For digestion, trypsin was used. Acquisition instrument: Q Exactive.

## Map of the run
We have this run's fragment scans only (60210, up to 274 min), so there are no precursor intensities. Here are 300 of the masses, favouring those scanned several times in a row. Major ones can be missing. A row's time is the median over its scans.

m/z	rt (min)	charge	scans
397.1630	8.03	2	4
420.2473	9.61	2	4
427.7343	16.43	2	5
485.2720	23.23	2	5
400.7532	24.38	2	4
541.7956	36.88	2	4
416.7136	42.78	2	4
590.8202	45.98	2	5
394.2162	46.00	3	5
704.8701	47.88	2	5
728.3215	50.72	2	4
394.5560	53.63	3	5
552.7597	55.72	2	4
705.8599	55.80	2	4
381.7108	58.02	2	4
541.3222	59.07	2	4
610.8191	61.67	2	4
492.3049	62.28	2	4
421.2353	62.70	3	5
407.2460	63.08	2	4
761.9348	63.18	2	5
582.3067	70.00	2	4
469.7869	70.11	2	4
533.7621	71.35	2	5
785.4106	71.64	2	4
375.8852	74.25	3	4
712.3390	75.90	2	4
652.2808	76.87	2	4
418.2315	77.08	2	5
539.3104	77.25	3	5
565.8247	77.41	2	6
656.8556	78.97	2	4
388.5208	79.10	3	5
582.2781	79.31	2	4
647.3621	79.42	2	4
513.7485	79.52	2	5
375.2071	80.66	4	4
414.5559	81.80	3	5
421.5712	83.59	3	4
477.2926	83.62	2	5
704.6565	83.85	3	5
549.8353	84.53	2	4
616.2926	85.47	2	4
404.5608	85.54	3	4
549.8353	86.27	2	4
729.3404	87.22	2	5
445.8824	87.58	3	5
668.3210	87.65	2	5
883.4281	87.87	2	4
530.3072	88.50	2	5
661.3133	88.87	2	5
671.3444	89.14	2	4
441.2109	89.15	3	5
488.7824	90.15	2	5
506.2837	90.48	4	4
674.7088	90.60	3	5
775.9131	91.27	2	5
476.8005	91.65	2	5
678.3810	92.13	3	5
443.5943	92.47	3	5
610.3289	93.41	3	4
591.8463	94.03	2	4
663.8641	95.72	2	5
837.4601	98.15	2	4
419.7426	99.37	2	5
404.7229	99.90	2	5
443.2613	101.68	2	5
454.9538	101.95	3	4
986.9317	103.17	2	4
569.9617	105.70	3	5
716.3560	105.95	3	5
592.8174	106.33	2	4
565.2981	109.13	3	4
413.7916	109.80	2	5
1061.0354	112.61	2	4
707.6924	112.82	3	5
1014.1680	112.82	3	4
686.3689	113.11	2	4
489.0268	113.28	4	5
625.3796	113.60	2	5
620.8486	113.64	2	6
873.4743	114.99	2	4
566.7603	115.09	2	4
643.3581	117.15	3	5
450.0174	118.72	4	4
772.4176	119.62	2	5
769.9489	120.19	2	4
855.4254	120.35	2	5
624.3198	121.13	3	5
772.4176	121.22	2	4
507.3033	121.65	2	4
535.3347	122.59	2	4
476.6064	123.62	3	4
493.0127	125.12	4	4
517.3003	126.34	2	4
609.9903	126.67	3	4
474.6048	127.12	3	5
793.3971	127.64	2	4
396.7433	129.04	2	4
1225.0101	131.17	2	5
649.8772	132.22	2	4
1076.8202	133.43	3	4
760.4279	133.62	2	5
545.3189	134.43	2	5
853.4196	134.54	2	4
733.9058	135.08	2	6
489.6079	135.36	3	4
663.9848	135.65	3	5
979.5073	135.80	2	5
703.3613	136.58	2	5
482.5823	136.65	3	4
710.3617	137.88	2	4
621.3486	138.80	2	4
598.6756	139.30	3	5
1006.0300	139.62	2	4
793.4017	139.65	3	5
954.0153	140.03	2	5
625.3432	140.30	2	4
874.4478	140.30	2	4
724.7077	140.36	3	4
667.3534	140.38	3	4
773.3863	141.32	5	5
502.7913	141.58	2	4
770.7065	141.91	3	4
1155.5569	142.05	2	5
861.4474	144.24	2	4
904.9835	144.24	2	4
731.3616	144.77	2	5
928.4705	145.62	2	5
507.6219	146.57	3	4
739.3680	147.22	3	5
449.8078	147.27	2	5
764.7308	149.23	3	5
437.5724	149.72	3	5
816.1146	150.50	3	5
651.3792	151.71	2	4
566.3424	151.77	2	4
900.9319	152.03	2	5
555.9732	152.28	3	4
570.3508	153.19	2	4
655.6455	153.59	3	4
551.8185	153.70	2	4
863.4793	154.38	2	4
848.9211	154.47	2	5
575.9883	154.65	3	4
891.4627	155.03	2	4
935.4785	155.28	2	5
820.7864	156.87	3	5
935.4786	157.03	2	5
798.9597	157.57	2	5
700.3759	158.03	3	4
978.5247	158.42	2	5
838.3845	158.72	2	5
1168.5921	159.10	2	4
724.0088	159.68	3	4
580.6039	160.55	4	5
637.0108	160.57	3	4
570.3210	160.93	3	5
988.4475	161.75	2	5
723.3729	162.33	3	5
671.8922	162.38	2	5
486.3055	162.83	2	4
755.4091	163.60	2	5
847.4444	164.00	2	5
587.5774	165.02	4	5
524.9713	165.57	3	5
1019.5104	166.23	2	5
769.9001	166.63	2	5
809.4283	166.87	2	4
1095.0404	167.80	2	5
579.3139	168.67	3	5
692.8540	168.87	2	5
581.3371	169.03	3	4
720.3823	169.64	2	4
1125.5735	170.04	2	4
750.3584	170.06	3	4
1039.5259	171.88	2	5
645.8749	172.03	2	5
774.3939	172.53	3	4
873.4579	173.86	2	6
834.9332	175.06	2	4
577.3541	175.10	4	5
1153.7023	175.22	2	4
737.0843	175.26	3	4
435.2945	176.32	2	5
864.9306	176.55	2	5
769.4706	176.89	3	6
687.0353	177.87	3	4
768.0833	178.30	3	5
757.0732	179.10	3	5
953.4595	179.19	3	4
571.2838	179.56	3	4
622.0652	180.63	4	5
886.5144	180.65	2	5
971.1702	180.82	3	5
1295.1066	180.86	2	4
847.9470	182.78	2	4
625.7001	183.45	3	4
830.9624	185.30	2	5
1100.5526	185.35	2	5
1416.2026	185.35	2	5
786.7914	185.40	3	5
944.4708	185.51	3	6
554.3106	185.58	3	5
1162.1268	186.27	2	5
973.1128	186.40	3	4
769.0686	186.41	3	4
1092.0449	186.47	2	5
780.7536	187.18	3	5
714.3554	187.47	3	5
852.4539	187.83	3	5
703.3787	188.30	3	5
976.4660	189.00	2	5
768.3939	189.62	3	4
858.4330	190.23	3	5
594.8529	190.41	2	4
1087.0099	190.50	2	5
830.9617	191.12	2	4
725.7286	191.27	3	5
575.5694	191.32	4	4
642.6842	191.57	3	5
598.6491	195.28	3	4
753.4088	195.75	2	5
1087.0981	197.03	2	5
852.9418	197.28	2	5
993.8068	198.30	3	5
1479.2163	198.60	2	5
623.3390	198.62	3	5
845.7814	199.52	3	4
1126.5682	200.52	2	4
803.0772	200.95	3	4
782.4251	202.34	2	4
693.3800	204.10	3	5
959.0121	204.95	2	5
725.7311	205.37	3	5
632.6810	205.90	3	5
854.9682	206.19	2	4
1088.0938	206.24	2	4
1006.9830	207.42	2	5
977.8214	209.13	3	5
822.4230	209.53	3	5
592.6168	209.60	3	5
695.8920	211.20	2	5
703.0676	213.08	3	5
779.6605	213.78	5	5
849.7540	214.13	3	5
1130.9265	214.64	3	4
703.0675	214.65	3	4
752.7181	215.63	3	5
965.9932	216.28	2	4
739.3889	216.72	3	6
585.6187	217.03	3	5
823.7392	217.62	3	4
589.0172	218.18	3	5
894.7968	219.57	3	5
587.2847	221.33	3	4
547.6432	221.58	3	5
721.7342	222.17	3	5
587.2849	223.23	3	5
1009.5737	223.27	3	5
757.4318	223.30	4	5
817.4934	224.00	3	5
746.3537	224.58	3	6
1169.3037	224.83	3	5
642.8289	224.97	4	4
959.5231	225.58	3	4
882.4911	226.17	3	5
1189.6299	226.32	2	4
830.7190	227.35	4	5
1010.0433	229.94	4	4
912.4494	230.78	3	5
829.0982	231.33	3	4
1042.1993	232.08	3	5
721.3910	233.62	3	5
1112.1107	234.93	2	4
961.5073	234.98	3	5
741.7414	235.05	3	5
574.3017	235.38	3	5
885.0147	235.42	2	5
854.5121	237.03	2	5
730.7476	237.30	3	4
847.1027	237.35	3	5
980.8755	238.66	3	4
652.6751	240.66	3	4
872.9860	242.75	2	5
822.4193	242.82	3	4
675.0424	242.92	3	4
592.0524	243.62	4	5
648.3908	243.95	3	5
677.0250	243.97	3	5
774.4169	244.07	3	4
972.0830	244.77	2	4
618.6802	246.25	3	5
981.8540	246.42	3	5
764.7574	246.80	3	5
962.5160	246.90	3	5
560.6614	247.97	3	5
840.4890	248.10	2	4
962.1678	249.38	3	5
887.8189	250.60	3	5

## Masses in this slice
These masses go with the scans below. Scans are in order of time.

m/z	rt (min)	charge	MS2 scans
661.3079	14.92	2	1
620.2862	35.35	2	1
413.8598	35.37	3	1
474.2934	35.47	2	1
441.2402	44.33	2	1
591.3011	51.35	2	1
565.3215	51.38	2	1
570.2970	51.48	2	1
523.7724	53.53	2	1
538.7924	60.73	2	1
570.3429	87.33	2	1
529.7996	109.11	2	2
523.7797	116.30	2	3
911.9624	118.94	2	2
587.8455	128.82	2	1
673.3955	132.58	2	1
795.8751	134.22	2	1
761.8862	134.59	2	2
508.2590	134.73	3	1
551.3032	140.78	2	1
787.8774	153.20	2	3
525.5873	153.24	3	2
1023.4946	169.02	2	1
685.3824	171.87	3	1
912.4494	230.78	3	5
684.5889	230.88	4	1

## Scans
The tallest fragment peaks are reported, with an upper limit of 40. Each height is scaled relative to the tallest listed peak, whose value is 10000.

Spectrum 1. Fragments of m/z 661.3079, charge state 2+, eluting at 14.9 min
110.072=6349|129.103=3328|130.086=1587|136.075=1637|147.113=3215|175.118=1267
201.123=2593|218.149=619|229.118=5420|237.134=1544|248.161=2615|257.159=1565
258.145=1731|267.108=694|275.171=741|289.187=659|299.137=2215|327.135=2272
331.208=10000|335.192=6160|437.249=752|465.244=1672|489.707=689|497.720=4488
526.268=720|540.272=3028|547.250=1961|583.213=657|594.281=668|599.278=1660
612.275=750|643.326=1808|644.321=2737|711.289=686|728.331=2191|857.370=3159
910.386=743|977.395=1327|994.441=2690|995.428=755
Match: VEVHESDNHQK, high
Peaks accounted for:
110.072: Imm-H
129.103: y(1)-H2O
130.086: y(1)-NH3
147.113: y(1)
201.123: a(2)
229.118: b(2)
237.134: int(VH)
257.159: y(2)-H2O
258.145: y(2)-NH3
267.108: int(HE)
275.171: y(2)
437.249: a(4)
465.244: b(4)
497.720: y(8)^2
526.268: y(4)
547.250: y(9)^2
594.281: b(5)
728.331: y(6)
857.370: y(7)
910.386: b(8)
977.395: y(8)-NH3
994.441: y(8)

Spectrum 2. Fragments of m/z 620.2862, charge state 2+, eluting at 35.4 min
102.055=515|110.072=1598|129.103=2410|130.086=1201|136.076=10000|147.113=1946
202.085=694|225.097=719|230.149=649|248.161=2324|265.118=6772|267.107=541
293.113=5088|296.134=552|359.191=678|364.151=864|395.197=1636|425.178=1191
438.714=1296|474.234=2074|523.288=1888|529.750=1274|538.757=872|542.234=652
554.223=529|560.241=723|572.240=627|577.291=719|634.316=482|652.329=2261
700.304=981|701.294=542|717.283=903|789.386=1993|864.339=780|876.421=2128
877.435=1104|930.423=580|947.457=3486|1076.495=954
Match: YEASHEFQTK, high
Peaks accounted for:
102.055: Imm-E
110.072: Imm-H
129.103: y(1)-H2O
130.086: y(1)-NH3
136.076: Imm-Y
147.113: y(1)
225.097: int(SH)
230.149: y(2)-H2O
248.161: y(2)
265.118: a(2)
267.107: int(HE)
293.113: b(2)
296.134: int(ASH)
359.191: y(3)-NH3
364.151: b(3)
395.197: y(6)^2
425.178: int(EASH)
438.714: y(7)^2
474.234: y(8)^2
523.288: y(4)
529.750: y(9)-H2O^2
538.757: y(9)^2
542.234: int(HEFQ)
634.316: y(5)-H2O
652.329: y(5)
717.283: b(6)
789.386: y(6)
876.421: y(7)
930.423: y(8)-NH3
947.457: y(8)
1076.495: y(9)

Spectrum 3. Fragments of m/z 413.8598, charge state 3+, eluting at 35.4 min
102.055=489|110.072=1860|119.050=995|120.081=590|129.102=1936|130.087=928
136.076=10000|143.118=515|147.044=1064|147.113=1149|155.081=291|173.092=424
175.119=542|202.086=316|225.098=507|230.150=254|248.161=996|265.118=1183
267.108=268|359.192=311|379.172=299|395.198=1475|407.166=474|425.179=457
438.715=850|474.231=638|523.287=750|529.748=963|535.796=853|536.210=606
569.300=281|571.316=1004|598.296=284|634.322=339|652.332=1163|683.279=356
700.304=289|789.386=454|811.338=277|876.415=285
Same neutral mass as scan 2, at another charge and at about the same time. The peaks in common include that scan's y(2), y(4), y(5), y(6), y(6)^2, y(7), y(7)^2 and y(8)^2.
Match: YEASHEFQTK, high
Peaks accounted for:
102.055: Imm-E
110.072: Imm-H
120.081: Imm-F
129.102: y(1)-H2O
130.087: y(1)-NH3
136.076: Imm-Y
147.113: y(1)
225.098: int(SH)
230.150: y(2)-H2O
248.161: y(2)
265.118: a(2)
267.108: int(HE)
359.192: y(3)-NH3
395.198: y(6)^2
425.179: int(EASH)
438.715: y(7)^2
474.231: y(8)^2
523.287: y(4)
529.748: y(9)-H2O^2
634.322: y(5)-H2O
652.332: y(5)
789.386: y(6)
876.415: y(7)

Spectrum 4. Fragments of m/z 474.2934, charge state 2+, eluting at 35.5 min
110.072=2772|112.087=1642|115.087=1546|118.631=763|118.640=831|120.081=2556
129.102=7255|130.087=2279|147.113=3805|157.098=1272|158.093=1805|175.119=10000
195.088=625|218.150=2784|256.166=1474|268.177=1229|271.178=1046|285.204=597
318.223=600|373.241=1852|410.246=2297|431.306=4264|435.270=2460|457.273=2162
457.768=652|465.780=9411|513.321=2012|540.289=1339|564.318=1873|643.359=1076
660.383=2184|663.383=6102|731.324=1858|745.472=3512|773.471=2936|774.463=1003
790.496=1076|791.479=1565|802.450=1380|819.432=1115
Match: KRVEFLR, high
Peaks accounted for:
112.087: Imm-R-NH3
120.081: Imm-F
158.093: y(1)-NH3
175.119: y(1)
268.177: b(2)-NH3
271.178: y(2)-NH3
285.204: b(2)
410.246: y(6)^2
435.270: y(3)
465.780: precursor-NH3^2
564.318: y(4)
643.359: b(5)-NH3
660.383: b(5)
663.383: y(5)
745.472: a(6)
773.471: b(6)

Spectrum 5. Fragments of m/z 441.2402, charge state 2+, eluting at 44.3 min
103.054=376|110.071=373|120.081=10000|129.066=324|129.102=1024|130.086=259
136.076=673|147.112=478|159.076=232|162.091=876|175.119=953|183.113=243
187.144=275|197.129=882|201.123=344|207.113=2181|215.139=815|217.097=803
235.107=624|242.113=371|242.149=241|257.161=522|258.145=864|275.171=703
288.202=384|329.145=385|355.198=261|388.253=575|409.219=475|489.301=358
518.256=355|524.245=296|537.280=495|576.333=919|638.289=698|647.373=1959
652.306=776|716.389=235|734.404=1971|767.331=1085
Match: FSASTLQK, high
Peaks accounted for:
120.081: Imm-F
129.102: y(1)-H2O
130.086: y(1)-NH3
147.112: y(1)
159.076: int(SA)
187.144: int(TL-CO)
197.129: int(TL-H2O)
207.113: a(2)
215.139: int(TL)
217.097: b(2)-H2O
235.107: b(2)
242.149: int(LQ)
257.161: y(2)-H2O
258.145: y(2)-NH3
275.171: y(2)
388.253: y(3)
489.301: y(4)
576.333: y(5)
647.373: y(6)
716.389: y(7)-H2O
734.404: y(7)

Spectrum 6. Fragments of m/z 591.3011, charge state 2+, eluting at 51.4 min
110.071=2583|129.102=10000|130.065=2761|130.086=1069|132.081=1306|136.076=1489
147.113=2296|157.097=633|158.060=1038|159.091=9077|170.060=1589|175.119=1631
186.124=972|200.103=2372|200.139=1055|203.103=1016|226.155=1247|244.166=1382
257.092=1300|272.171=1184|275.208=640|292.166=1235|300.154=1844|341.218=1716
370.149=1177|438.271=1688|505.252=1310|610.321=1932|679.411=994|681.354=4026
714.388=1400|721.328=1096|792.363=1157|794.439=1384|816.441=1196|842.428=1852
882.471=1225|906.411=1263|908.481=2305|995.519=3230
Match: WSNLAGDYKK, high
Peaks accounted for:
129.102: y(1)-H2O
130.086: y(1)-NH3
136.076: Imm-Y
147.113: y(1)
159.091: Imm-W
275.208: y(2)
370.149: b(3)-H2O
438.271: y(3)
610.321: y(5)
681.354: y(6)
794.439: y(7)
908.481: y(8)
995.519: y(9)

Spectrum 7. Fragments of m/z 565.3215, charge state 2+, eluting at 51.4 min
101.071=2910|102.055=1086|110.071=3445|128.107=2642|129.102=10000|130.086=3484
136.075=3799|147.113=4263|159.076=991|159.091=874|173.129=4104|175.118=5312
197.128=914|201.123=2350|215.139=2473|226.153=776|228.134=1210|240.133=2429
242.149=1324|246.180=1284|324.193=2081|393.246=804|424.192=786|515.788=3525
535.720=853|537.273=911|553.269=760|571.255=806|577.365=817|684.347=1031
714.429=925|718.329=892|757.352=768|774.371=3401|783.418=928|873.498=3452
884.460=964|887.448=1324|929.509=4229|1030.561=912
Match: VTGSAHALFVK, high
Peaks accounted for:
110.071: Imm-H
129.102: y(1)-H2O
130.086: y(1)-NH3
147.113: y(1)
173.129: a(2)
201.123: b(2)
240.133: b(3)-H2O
246.180: y(2)
393.246: y(3)
515.788: y(10)^2
553.269: b(6)
577.365: y(5)
714.429: y(6)
884.460: b(9)
929.509: y(9)
1030.561: y(10)

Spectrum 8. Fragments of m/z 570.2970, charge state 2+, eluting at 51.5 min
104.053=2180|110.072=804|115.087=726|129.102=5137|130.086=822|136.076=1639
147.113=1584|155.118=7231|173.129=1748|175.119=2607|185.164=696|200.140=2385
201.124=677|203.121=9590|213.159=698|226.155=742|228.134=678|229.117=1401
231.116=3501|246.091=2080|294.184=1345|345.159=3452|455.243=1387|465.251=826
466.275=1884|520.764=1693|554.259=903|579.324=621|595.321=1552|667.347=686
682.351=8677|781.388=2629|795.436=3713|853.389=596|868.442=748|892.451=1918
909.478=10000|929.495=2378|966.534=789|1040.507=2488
Match: VMNLSEYRK, high
Peaks accounted for:
104.053: Imm-M
129.102: y(1)-H2O
130.086: y(1)-NH3
136.076: Imm-Y
147.113: y(1)
173.129: int(LS-CO)
200.140: int(NL-CO)
201.124: int(LS)
203.121: a(2)
228.134: int(NL)
231.116: b(2)
246.091: int(MN)
345.159: b(3)
455.243: y(7)^2
466.275: y(3)
520.764: y(8)^2
595.321: y(4)
682.351: y(5)
795.436: y(6)
892.451: y(7)-NH3
909.478: y(7)

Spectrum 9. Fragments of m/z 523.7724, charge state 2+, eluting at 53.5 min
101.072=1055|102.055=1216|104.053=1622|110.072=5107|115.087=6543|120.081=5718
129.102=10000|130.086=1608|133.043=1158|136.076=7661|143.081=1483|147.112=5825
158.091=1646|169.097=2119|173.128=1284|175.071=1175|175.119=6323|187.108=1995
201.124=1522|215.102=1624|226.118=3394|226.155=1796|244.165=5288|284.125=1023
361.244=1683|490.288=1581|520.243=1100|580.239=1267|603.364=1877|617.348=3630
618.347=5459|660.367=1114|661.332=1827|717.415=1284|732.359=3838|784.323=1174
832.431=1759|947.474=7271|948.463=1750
Match: VDDNIETIK, high
Peaks accounted for:
102.055: Imm-E
129.102: y(1)-H2O
130.086: y(1)-NH3
147.112: y(1)
187.108: a(2)
215.102: b(2)
361.244: y(3)
490.288: y(4)
603.364: y(5)
717.415: y(6)
832.431: y(7)
947.474: y(8)

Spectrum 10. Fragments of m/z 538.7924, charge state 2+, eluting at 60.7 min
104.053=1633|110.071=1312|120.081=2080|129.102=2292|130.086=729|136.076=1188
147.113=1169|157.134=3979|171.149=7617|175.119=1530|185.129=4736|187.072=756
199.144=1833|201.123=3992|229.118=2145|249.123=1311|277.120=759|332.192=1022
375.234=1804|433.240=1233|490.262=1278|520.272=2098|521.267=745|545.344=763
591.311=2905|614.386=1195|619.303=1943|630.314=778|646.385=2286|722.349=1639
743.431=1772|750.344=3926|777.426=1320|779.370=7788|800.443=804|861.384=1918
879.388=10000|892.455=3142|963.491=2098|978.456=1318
Match: IALGMASTGGAK, high
Peaks accounted for:
104.053: Imm-M
129.102: y(1)-H2O
130.086: y(1)-NH3
147.113: y(1)
157.134: a(2)
185.129: b(2)
201.123: y(2)-NH3
332.192: y(4)
433.240: y(5)
520.272: y(6)
591.311: y(7)
722.349: y(8)
779.370: y(9)
892.455: y(10)
963.491: y(11)

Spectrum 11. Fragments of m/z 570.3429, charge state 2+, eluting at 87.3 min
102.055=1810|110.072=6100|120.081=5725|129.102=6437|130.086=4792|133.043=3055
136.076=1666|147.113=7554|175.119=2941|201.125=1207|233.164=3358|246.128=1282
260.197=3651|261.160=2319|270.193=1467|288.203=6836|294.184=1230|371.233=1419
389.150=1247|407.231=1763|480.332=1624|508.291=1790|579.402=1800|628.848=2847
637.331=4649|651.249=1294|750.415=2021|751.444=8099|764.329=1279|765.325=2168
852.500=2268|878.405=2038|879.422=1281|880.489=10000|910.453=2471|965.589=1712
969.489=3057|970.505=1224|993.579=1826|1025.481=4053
Match: RIPLVGDELK, high
Peaks accounted for:
102.055: Imm-E
129.102: y(1)-H2O
130.086: y(1)-NH3
147.113: y(1)
260.197: y(2)
270.193: b(2)
371.233: y(3)-H2O
480.332: b(4)
579.402: b(5)
751.444: b(7)
852.500: a(8)
880.489: b(8)
993.579: b(9)

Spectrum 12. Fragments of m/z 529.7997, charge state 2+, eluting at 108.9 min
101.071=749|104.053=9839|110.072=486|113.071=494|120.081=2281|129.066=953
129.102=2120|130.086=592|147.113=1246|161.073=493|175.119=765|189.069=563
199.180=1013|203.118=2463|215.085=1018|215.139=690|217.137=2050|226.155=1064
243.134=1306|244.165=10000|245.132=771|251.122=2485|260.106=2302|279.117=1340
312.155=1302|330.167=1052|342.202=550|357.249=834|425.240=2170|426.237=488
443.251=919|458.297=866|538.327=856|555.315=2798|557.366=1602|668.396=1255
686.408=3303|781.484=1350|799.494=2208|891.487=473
Match: AGMLEVTIPK, high
Peaks accounted for:
101.071: a(2)
104.053: Imm-M
129.066: b(2)
129.102: y(1)-H2O
130.086: y(1)-NH3
147.113: y(1)
161.073: int(GM-CO)
189.069: int(GM)
215.139: int(TI)
217.137: int(ML-CO)
226.155: y(2)-H2O
243.134: int(LE)
244.165: y(2)
245.132: int(ML)
260.106: b(3)
312.155: int(EVT-H2O)
330.167: int(EVT)
342.202: int(LEV)
357.249: y(3)
443.251: int(LEVT)
458.297: y(4)
557.366: y(5)
668.396: y(6)-H2O
686.408: y(6)
781.484: y(7)-H2O
799.494: y(7)

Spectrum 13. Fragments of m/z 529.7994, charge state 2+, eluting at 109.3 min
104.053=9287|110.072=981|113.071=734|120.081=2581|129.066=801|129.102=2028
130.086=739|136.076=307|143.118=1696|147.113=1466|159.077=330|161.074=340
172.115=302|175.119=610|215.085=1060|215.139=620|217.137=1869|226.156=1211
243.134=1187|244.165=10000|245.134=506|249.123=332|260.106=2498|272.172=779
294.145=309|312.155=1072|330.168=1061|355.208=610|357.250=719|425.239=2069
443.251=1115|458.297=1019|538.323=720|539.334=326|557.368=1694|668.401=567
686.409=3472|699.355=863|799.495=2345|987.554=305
Same precursor as scan 12 and at about the same time. The peaks in common include that scan's b(3), y(1), y(2), y(3), y(4), y(5), y(6) and y(7).
Match: AGMLEVTIPK, high
Peaks accounted for:
104.053: Imm-M
129.066: b(2)
129.102: y(1)-H2O
130.086: y(1)-NH3
147.113: y(1)
215.139: int(TI)
217.137: int(ML-CO)
226.156: y(2)-H2O
243.134: int(LE)
244.165: y(2)
245.134: int(ML)
260.106: b(3)
312.155: int(EVT-H2O)
330.168: int(EVT)
357.250: y(3)
443.251: int(LEVT)
458.297: y(4)
557.368: y(5)
668.401: y(6)-H2O
686.409: y(6)
799.495: y(7)
987.554: y(9)

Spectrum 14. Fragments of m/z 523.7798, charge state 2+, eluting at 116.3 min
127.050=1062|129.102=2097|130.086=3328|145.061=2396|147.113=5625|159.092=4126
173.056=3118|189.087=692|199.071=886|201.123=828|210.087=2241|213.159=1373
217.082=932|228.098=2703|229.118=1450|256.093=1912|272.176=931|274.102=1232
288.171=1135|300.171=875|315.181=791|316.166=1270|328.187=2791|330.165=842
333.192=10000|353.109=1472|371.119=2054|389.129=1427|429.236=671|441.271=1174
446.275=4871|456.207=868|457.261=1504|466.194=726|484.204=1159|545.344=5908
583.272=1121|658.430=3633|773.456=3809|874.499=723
Match: DGTDIVLWK, high
Peaks accounted for:
129.102: y(1)-H2O
130.086: y(1)-NH3
145.061: a(2)
147.113: y(1)
159.092: Imm-W
173.056: b(2)
189.087: int(TD-CO)
199.071: int(TD-H2O)
201.123: int(DI-CO)
213.159: int(IV)
217.082: int(TD)
229.118: int(DI)
256.093: b(3)-H2O
272.176: int(LW-CO)
274.102: b(3)
300.171: int(LW)
315.181: y(2)-H2O
316.166: y(2)-NH3
328.187: int(DIV)
330.165: int(TDI)
333.192: y(2)
371.119: b(4)-H2O
389.129: b(4)
429.236: y(7)-NH3^2
441.271: int(DIVL)
446.275: y(3)
457.261: y(8)-H2O^2
484.204: b(5)-H2O
545.344: y(4)
583.272: b(6)-H2O
658.430: y(5)
773.456: y(6)
874.499: y(7)

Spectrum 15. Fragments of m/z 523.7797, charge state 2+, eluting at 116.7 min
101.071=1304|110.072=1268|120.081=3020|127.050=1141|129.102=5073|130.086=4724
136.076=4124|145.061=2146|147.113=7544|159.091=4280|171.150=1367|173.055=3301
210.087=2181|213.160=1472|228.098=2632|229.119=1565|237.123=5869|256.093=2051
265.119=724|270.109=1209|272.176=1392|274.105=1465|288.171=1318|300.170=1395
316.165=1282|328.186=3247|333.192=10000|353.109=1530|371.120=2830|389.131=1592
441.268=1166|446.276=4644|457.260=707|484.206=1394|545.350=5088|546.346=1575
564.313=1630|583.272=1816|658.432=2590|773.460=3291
Same precursor as scan 14 and at about the same time. Recurring here: that scan's b(3), b(4), y(1), y(2), y(3), y(4), y(5) and y(6).
Match: DGTDIVLWK, high
Peaks accounted for:
129.102: y(1)-H2O
130.086: y(1)-NH3
145.061: a(2)
147.113: y(1)
159.091: Imm-W
173.055: b(2)
213.160: int(IV)
229.119: int(DI)
256.093: b(3)-H2O
272.176: int(LW-CO)
274.105: b(3)
300.170: int(LW)
316.165: y(2)-NH3
328.186: int(DIV)
333.192: y(2)
371.120: b(4)-H2O
389.131: b(4)
446.276: y(3)
457.260: y(8)-H2O^2
484.206: b(5)-H2O
545.350: y(4)
583.272: b(6)-H2O
658.432: y(5)
773.460: y(6)

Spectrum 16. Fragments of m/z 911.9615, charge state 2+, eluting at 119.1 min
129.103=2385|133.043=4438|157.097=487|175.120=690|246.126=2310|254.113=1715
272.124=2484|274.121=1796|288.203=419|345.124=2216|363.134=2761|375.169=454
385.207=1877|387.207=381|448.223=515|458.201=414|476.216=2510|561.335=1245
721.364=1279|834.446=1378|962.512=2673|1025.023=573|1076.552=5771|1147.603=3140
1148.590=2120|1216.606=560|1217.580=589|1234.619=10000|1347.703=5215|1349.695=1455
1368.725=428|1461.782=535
Match: TTC[+57.0215]IISANGALC[+57.0215]TATLR, high
Peaks accounted for:
133.043: Imm-C(cam)
175.120: y(1)
246.126: int(C[+57.0215]I-CO)
274.121: int(C[+57.0215]I)
288.203: y(2)
345.124: b(3)-H2O
363.134: b(3)
375.169: int(TC[+57.0215]I)
387.207: int(C[+57.0215]II)
448.223: a(4)
458.201: b(4)-H2O
476.216: b(4)
561.335: y(5)
721.364: y(6)
834.446: y(7)
962.512: y(9)
1076.552: y(10)
1147.603: y(11)
1216.606: y(12)-H2O
1217.580: y(12)-NH3
1234.619: y(12)
1347.703: y(13)

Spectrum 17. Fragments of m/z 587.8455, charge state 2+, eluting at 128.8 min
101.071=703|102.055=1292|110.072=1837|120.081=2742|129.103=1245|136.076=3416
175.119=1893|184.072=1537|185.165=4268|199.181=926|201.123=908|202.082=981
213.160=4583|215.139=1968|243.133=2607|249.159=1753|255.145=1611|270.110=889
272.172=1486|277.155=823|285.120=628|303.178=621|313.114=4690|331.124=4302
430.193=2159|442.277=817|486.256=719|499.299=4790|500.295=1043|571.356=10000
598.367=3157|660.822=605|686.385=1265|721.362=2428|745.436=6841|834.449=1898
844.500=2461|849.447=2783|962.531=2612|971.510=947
Match: no reliable match

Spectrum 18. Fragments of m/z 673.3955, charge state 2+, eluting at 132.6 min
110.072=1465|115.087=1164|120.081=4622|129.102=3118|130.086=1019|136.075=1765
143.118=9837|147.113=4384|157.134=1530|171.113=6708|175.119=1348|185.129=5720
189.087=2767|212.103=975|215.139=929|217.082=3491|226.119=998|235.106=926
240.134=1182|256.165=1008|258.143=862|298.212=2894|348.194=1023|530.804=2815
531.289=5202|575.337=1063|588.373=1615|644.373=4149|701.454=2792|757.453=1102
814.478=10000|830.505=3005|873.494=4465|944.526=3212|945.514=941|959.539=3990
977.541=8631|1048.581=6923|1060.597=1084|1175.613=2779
Match: LAIAYGLISTPAR, high
Peaks accounted for:
136.075: Imm-Y
143.118: int(GL-CO)
157.134: a(2)
171.113: int(GL)
175.119: y(1)
185.129: b(2)
189.087: int(ST)
235.106: int(AY)
256.165: int(AIA)
298.212: b(3)
348.194: int(IAY)
531.289: y(5)
644.373: y(6)
757.453: y(7)
814.478: y(8)
959.539: y(9)-H2O
977.541: y(9)
1048.581: y(10)

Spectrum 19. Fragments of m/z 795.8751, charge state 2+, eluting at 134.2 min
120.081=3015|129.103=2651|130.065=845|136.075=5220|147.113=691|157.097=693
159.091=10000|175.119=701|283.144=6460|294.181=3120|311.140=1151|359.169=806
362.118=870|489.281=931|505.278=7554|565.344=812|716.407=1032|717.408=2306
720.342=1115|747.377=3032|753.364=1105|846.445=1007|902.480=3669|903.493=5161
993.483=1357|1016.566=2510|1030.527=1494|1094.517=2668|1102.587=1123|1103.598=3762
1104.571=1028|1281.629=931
Match: YFWTM[+15.9949]VNQPNFK, high
Peaks accounted for:
120.081: Imm-F
129.103: y(1)-H2O
136.075: Imm-Y
147.113: y(1)
159.091: Imm-W
283.144: a(2)
294.181: y(2)
311.140: b(2)
359.169: int(PNF)
505.278: y(4)
747.377: y(6)
846.445: y(7)
993.483: y(8)
1030.527: y(9)-CH4SO
1094.517: y(9)

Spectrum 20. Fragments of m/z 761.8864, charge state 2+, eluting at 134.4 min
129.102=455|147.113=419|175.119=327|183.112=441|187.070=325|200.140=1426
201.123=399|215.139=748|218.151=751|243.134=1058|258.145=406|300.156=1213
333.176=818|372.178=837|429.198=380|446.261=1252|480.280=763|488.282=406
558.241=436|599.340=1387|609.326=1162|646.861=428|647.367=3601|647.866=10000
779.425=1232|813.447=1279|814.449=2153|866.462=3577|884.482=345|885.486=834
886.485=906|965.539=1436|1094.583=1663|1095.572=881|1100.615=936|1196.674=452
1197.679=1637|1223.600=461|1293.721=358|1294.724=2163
Match: ADLEEVSGLYLDAK, high
Peaks accounted for:
129.102: y(1)-H2O
147.113: y(1)
187.070: b(2)
200.140: y(2)-H2O
201.123: y(2)-NH3
218.151: y(2)
258.145: int(SGL)
300.156: b(3)
333.176: y(3)
372.178: int(LEE)
429.198: b(4)
446.261: y(4)
558.241: b(5)
609.326: y(5)
779.425: y(7)
866.462: y(8)
965.539: y(9)
1094.583: y(10)
1223.600: y(11)

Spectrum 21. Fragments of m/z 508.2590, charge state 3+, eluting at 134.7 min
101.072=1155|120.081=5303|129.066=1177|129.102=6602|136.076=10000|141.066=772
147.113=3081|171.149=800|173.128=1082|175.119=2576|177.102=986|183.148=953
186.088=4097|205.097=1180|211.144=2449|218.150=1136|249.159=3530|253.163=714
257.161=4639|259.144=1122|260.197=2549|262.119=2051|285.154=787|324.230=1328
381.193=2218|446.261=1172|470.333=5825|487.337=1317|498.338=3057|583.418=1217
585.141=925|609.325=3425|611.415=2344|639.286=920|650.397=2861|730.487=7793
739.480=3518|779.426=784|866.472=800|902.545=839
The same neutral mass as scan 20, at another charge and at about the same time. The peaks in common include that scan's y(1), y(2), y(4), y(5) and y(7).
Match: ADLEEVSGLYLDAK, fairly high
Peaks accounted for:
129.102: y(1)-H2O
136.076: Imm-Y
147.113: y(1)
218.150: y(2)
446.261: y(4)
609.325: y(5)
779.426: y(7)

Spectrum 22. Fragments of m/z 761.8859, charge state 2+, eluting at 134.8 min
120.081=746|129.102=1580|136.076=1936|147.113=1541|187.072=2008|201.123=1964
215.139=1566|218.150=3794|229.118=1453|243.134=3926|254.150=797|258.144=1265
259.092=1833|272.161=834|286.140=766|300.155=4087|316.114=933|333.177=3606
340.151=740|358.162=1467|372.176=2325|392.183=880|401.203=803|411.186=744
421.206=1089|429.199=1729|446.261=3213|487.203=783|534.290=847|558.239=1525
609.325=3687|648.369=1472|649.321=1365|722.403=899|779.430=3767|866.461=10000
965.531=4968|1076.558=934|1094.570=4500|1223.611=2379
Same precursor as scan 20 and at about the same time. Shared peaks include that scan's y(3), y(4), y(5), y(7), y(8), y(9), y(10) and y(11).
Match: ADLEEVSGLYLDAK, high
Peaks accounted for:
129.102: y(1)-H2O
136.076: Imm-Y
147.113: y(1)
187.072: b(2)
201.123: y(2)-NH3
215.139: int(LE-CO)
218.150: y(2)
229.118: int(DL)
243.134: int(LE)
258.144: int(SGL)
259.092: int(EE)
272.161: a(3)
300.155: b(3)
333.177: y(3)
340.151: int(DLE-H2O)
358.162: int(DLE)
372.176: int(LEE)
392.183: int(YLD)
401.203: a(4)
411.186: b(4)-H2O
421.206: int(SGLY)
429.199: b(4)
446.261: y(4)
487.203: int(DLEE)
558.239: b(5)
609.325: y(5)
722.403: y(6)
779.430: y(7)
866.461: y(8)
965.531: y(9)
1076.558: y(10)-H2O
1094.570: y(10)
1223.611: y(11)

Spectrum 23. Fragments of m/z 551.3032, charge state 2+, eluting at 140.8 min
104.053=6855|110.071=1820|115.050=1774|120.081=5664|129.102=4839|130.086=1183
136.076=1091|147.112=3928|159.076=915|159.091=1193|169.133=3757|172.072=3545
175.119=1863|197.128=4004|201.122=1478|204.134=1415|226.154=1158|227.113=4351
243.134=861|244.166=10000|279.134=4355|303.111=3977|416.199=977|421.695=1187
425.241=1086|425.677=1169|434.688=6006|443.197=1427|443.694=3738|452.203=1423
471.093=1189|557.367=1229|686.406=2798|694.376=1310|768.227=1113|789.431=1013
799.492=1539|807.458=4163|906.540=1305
Relative to scan 12, the neutral mass is about 43.01 Da heavier. Shared peaks include that scan's y(1), y(2), y(5), y(6) and y(7). Moved by the same mass: scan 12's b(2) to 172.072, b(3) to 303.111.
Match: [+43.0058]-AGMLEVTIPK, fairly high
Peaks accounted for:
104.053: Imm-M
115.050: b(1)
129.102: y(1)-H2O
130.086: y(1)-NH3
147.112: y(1)
172.072: b(2)
226.154: y(2)-H2O
244.166: y(2)
303.111: b(3)
416.199: b(4)
557.367: y(5)
686.406: y(6)
799.492: y(7)

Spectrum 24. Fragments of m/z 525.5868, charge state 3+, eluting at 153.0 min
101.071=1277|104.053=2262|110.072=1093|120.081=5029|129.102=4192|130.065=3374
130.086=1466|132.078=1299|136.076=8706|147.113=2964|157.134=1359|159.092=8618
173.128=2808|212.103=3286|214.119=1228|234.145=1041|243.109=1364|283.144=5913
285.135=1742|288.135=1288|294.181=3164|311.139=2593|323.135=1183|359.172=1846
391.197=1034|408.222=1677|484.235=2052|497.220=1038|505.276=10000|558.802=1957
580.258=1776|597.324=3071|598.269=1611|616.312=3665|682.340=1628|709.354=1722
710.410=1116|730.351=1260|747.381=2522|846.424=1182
Against scan 19, the neutral mass is about 16.00 Da lighter. Shared peaks include scan 19's b(2), y(1), y(2), y(4) and y(6).
Match: YFWTMVNQPNFK, high
Peaks accounted for:
101.071: Imm-Q
104.053: Imm-M
120.081: Imm-F
129.102: y(1)-H2O
130.086: y(1)-NH3
136.076: Imm-Y
147.113: y(1)
159.092: Imm-W
212.103: int(PN)
214.119: int(VN)
243.109: int(NQ)
283.144: a(2)
288.135: int(WT)
294.181: y(2)
311.139: b(2)
359.172: int(PNF)
391.197: y(3)-NH3
408.222: y(3)
497.220: b(3)
505.276: y(4)
580.258: b(4)-H2O
598.269: b(4)
616.312: y(5)-NH3
730.351: y(6)-NH3
747.381: y(6)

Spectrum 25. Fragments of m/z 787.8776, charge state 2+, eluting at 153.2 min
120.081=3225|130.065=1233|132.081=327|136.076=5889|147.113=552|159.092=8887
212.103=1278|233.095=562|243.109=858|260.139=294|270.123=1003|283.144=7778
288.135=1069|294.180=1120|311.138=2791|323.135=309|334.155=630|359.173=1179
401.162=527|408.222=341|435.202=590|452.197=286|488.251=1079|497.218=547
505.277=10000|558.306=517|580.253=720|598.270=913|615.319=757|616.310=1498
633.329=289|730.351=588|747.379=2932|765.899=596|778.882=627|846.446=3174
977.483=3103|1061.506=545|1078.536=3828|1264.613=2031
Same neutral mass as scan 24, at another charge and at about the same time. Shared peaks include that scan's b(2), b(3), b(4), y(1), y(2), y(3), y(4) and y(6).
Match: YFWTMVNQPNFK, high
Peaks accounted for:
120.081: Imm-F
136.076: Imm-Y
147.113: y(1)
159.092: Imm-W
212.103: int(PN)
233.095: int(TM)
243.109: int(NQ)
260.139: int(WT-CO)
270.123: int(WT-H2O)
283.144: a(2)
288.135: int(WT)
294.180: y(2)
311.138: b(2)
334.155: int(FW)
359.173: int(PNF)
408.222: y(3)
435.202: int(FWT)
488.251: y(4)-NH3
497.218: b(3)
505.277: y(4)
580.253: b(4)-H2O
598.270: b(4)
616.310: y(5)-NH3
633.329: y(5)
730.351: y(6)-NH3
747.379: y(6)
846.446: y(7)
977.483: y(8)
1061.506: y(9)-NH3
1078.536: y(9)
1264.613: y(10)

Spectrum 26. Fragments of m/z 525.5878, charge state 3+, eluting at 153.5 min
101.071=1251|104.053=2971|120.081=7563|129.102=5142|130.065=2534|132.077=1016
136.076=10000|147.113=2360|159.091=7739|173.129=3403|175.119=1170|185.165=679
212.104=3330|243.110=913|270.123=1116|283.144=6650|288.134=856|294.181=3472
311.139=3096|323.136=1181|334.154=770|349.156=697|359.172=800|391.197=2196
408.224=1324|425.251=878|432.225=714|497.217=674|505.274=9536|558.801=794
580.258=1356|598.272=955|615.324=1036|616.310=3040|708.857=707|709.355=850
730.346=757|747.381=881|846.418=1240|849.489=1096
The same neutral mass as scan 25, in a different charge state and at about the same time. The peaks in common include scan 25's b(2), b(3), b(4), y(1), y(2), y(3), y(4) and y(6).
Match: YFWTMVNQPNFK, high
Peaks accounted for:
101.071: Imm-Q
104.053: Imm-M
120.081: Imm-F
129.102: y(1)-H2O
136.076: Imm-Y
147.113: y(1)
159.091: Imm-W
212.104: int(PN)
243.110: int(NQ)
270.123: int(WT-H2O)
283.144: a(2)
288.134: int(WT)
294.181: y(2)
311.139: b(2)
334.154: int(FW)
359.172: int(PNF)
391.197: y(3)-NH3
408.224: y(3)
497.217: b(3)
505.274: y(4)
580.258: b(4)-H2O
598.272: b(4)
616.310: y(5)-NH3
730.346: y(6)-NH3
747.381: y(6)

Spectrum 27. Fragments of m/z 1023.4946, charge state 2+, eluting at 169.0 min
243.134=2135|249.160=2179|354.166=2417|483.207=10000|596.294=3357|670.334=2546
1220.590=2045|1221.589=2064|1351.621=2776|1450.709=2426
Match: [-17.0265]-QELEIVMGNEHISFTTSK, fairly high
Peaks accounted for:
243.134: int(EL)
354.166: b(3)
483.207: b(4)
596.294: b(5)
670.334: y(6)
1220.590: y(11)
1221.589: y(11)+i
1351.621: y(12)
1450.709: y(13)

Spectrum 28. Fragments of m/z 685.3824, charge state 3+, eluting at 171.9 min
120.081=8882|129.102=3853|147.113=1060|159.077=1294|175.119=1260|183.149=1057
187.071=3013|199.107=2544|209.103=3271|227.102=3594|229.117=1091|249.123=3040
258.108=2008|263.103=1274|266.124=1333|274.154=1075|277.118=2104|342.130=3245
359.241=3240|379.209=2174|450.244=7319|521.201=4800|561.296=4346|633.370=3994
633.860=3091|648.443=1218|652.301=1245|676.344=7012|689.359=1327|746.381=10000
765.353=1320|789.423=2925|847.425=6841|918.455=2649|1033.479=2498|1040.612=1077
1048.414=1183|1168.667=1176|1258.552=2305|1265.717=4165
Match: AHGLAPEIPEDLYFLIKK, high
Peaks accounted for:
120.081: Imm-F
129.102: y(1)-H2O
147.113: y(1)
209.103: b(2)
266.124: b(3)
274.154: b(6)^2
342.130: int(PED)
379.209: b(4)
450.244: b(5)
633.370: y(10)^2
648.443: y(5)
676.344: b(7)
789.423: b(8)
1168.667: y(9)
1265.717: y(10)

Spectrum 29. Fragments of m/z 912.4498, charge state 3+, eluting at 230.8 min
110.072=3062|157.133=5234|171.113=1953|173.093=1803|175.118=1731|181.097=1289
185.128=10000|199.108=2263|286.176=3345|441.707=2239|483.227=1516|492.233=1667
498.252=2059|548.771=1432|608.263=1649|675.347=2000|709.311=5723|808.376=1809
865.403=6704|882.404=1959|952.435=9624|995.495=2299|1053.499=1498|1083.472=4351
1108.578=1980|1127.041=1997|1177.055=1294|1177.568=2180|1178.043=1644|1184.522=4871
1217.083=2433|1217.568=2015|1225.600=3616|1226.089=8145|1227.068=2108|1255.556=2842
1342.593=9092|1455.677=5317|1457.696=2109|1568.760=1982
Match: LATPTFGDLNHLISATMSGVTC[+57.0215]C[+57.0215]LR, high
Peaks accounted for:
110.072: Imm-H
157.133: a(2)
171.113: int(TP-CO)
173.093: int(AT)
175.118: y(1)
181.097: int(TP-H2O)
185.128: b(2)
199.108: int(TP)
286.176: b(3)
608.263: y(4)
709.311: y(5)
808.376: y(6)
865.403: y(7)
952.435: y(8)
1083.472: y(9)
1177.055: y(21)^2
1184.522: y(10)
1217.083: y(22)-NH3^2
1255.556: y(11)
1342.593: y(12)
1455.677: y(13)
1568.760: y(14)

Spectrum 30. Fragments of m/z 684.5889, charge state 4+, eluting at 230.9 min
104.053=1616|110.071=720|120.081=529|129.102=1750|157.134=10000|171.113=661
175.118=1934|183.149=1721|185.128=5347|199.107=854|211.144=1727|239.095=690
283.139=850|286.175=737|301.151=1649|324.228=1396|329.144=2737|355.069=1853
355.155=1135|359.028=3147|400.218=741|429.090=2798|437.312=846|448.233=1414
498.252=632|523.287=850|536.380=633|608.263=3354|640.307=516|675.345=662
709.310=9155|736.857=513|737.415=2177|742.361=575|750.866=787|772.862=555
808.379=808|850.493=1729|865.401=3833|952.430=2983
Same neutral mass as scan 29, in a different charge state and at about the same time. The peaks in common include scan 29's b(2), b(3), y(1), y(4), y(5), y(6), y(7) and y(8).
Match: LATPTFGDLNHLISATMSGVTC[+57.0215]C[+57.0215]LR, fairly high
Peaks accounted for:
104.053: Imm-M
110.071: Imm-H
120.081: Imm-F
157.134: a(2)
171.113: int(TP-CO)
175.118: y(1)
185.128: b(2)
199.107: int(TP)
286.175: b(3)
355.155: y(5)^2
448.233: y(3)
608.263: y(4)
709.310: y(5)
808.379: y(6)
865.401: y(7)
952.430: y(8)

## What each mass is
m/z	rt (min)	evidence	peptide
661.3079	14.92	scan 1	VEVHESDNHQK
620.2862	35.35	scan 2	YEASHEFQTK
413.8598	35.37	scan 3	YEASHEFQTK
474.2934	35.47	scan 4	KRVEFLR
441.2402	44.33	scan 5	FSASTLQK
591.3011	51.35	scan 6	WSNLAGDYKK
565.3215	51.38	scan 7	VTGSAHALFVK
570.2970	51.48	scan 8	VMNLSEYRK
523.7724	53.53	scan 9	VDDNIETIK
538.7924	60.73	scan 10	IALGMASTGGAK
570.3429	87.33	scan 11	RIPLVGDELK
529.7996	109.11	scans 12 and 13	AGMLEVTIPK
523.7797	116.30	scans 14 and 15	DGTDIVLWK
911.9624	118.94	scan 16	TTC[+57.0215]IISANGALC[+57.0215]TATLR
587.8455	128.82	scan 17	unknown
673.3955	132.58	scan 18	LAIAYGLISTPAR
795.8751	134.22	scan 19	YFWTM[+15.9949]VNQPNFK
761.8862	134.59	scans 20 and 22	ADLEEVSGLYLDAK
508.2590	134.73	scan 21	ADLEEVSGLYLDAK
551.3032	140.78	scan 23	[+43.0058]-AGMLEVTIPK
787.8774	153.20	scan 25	YFWTMVNQPNFK
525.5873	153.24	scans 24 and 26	YFWTMVNQPNFK
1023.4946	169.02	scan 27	[-17.0265]-QELEIVMGNEHISFTTSK
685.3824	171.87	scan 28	AHGLAPEIPEDLYFLIKK
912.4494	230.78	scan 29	LATPTFGDLNHLISATMSGVTC[+57.0215]C[+57.0215]LR
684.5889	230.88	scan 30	LATPTFGDLNHLISATMSGVTC[+57.0215]C[+57.0215]LR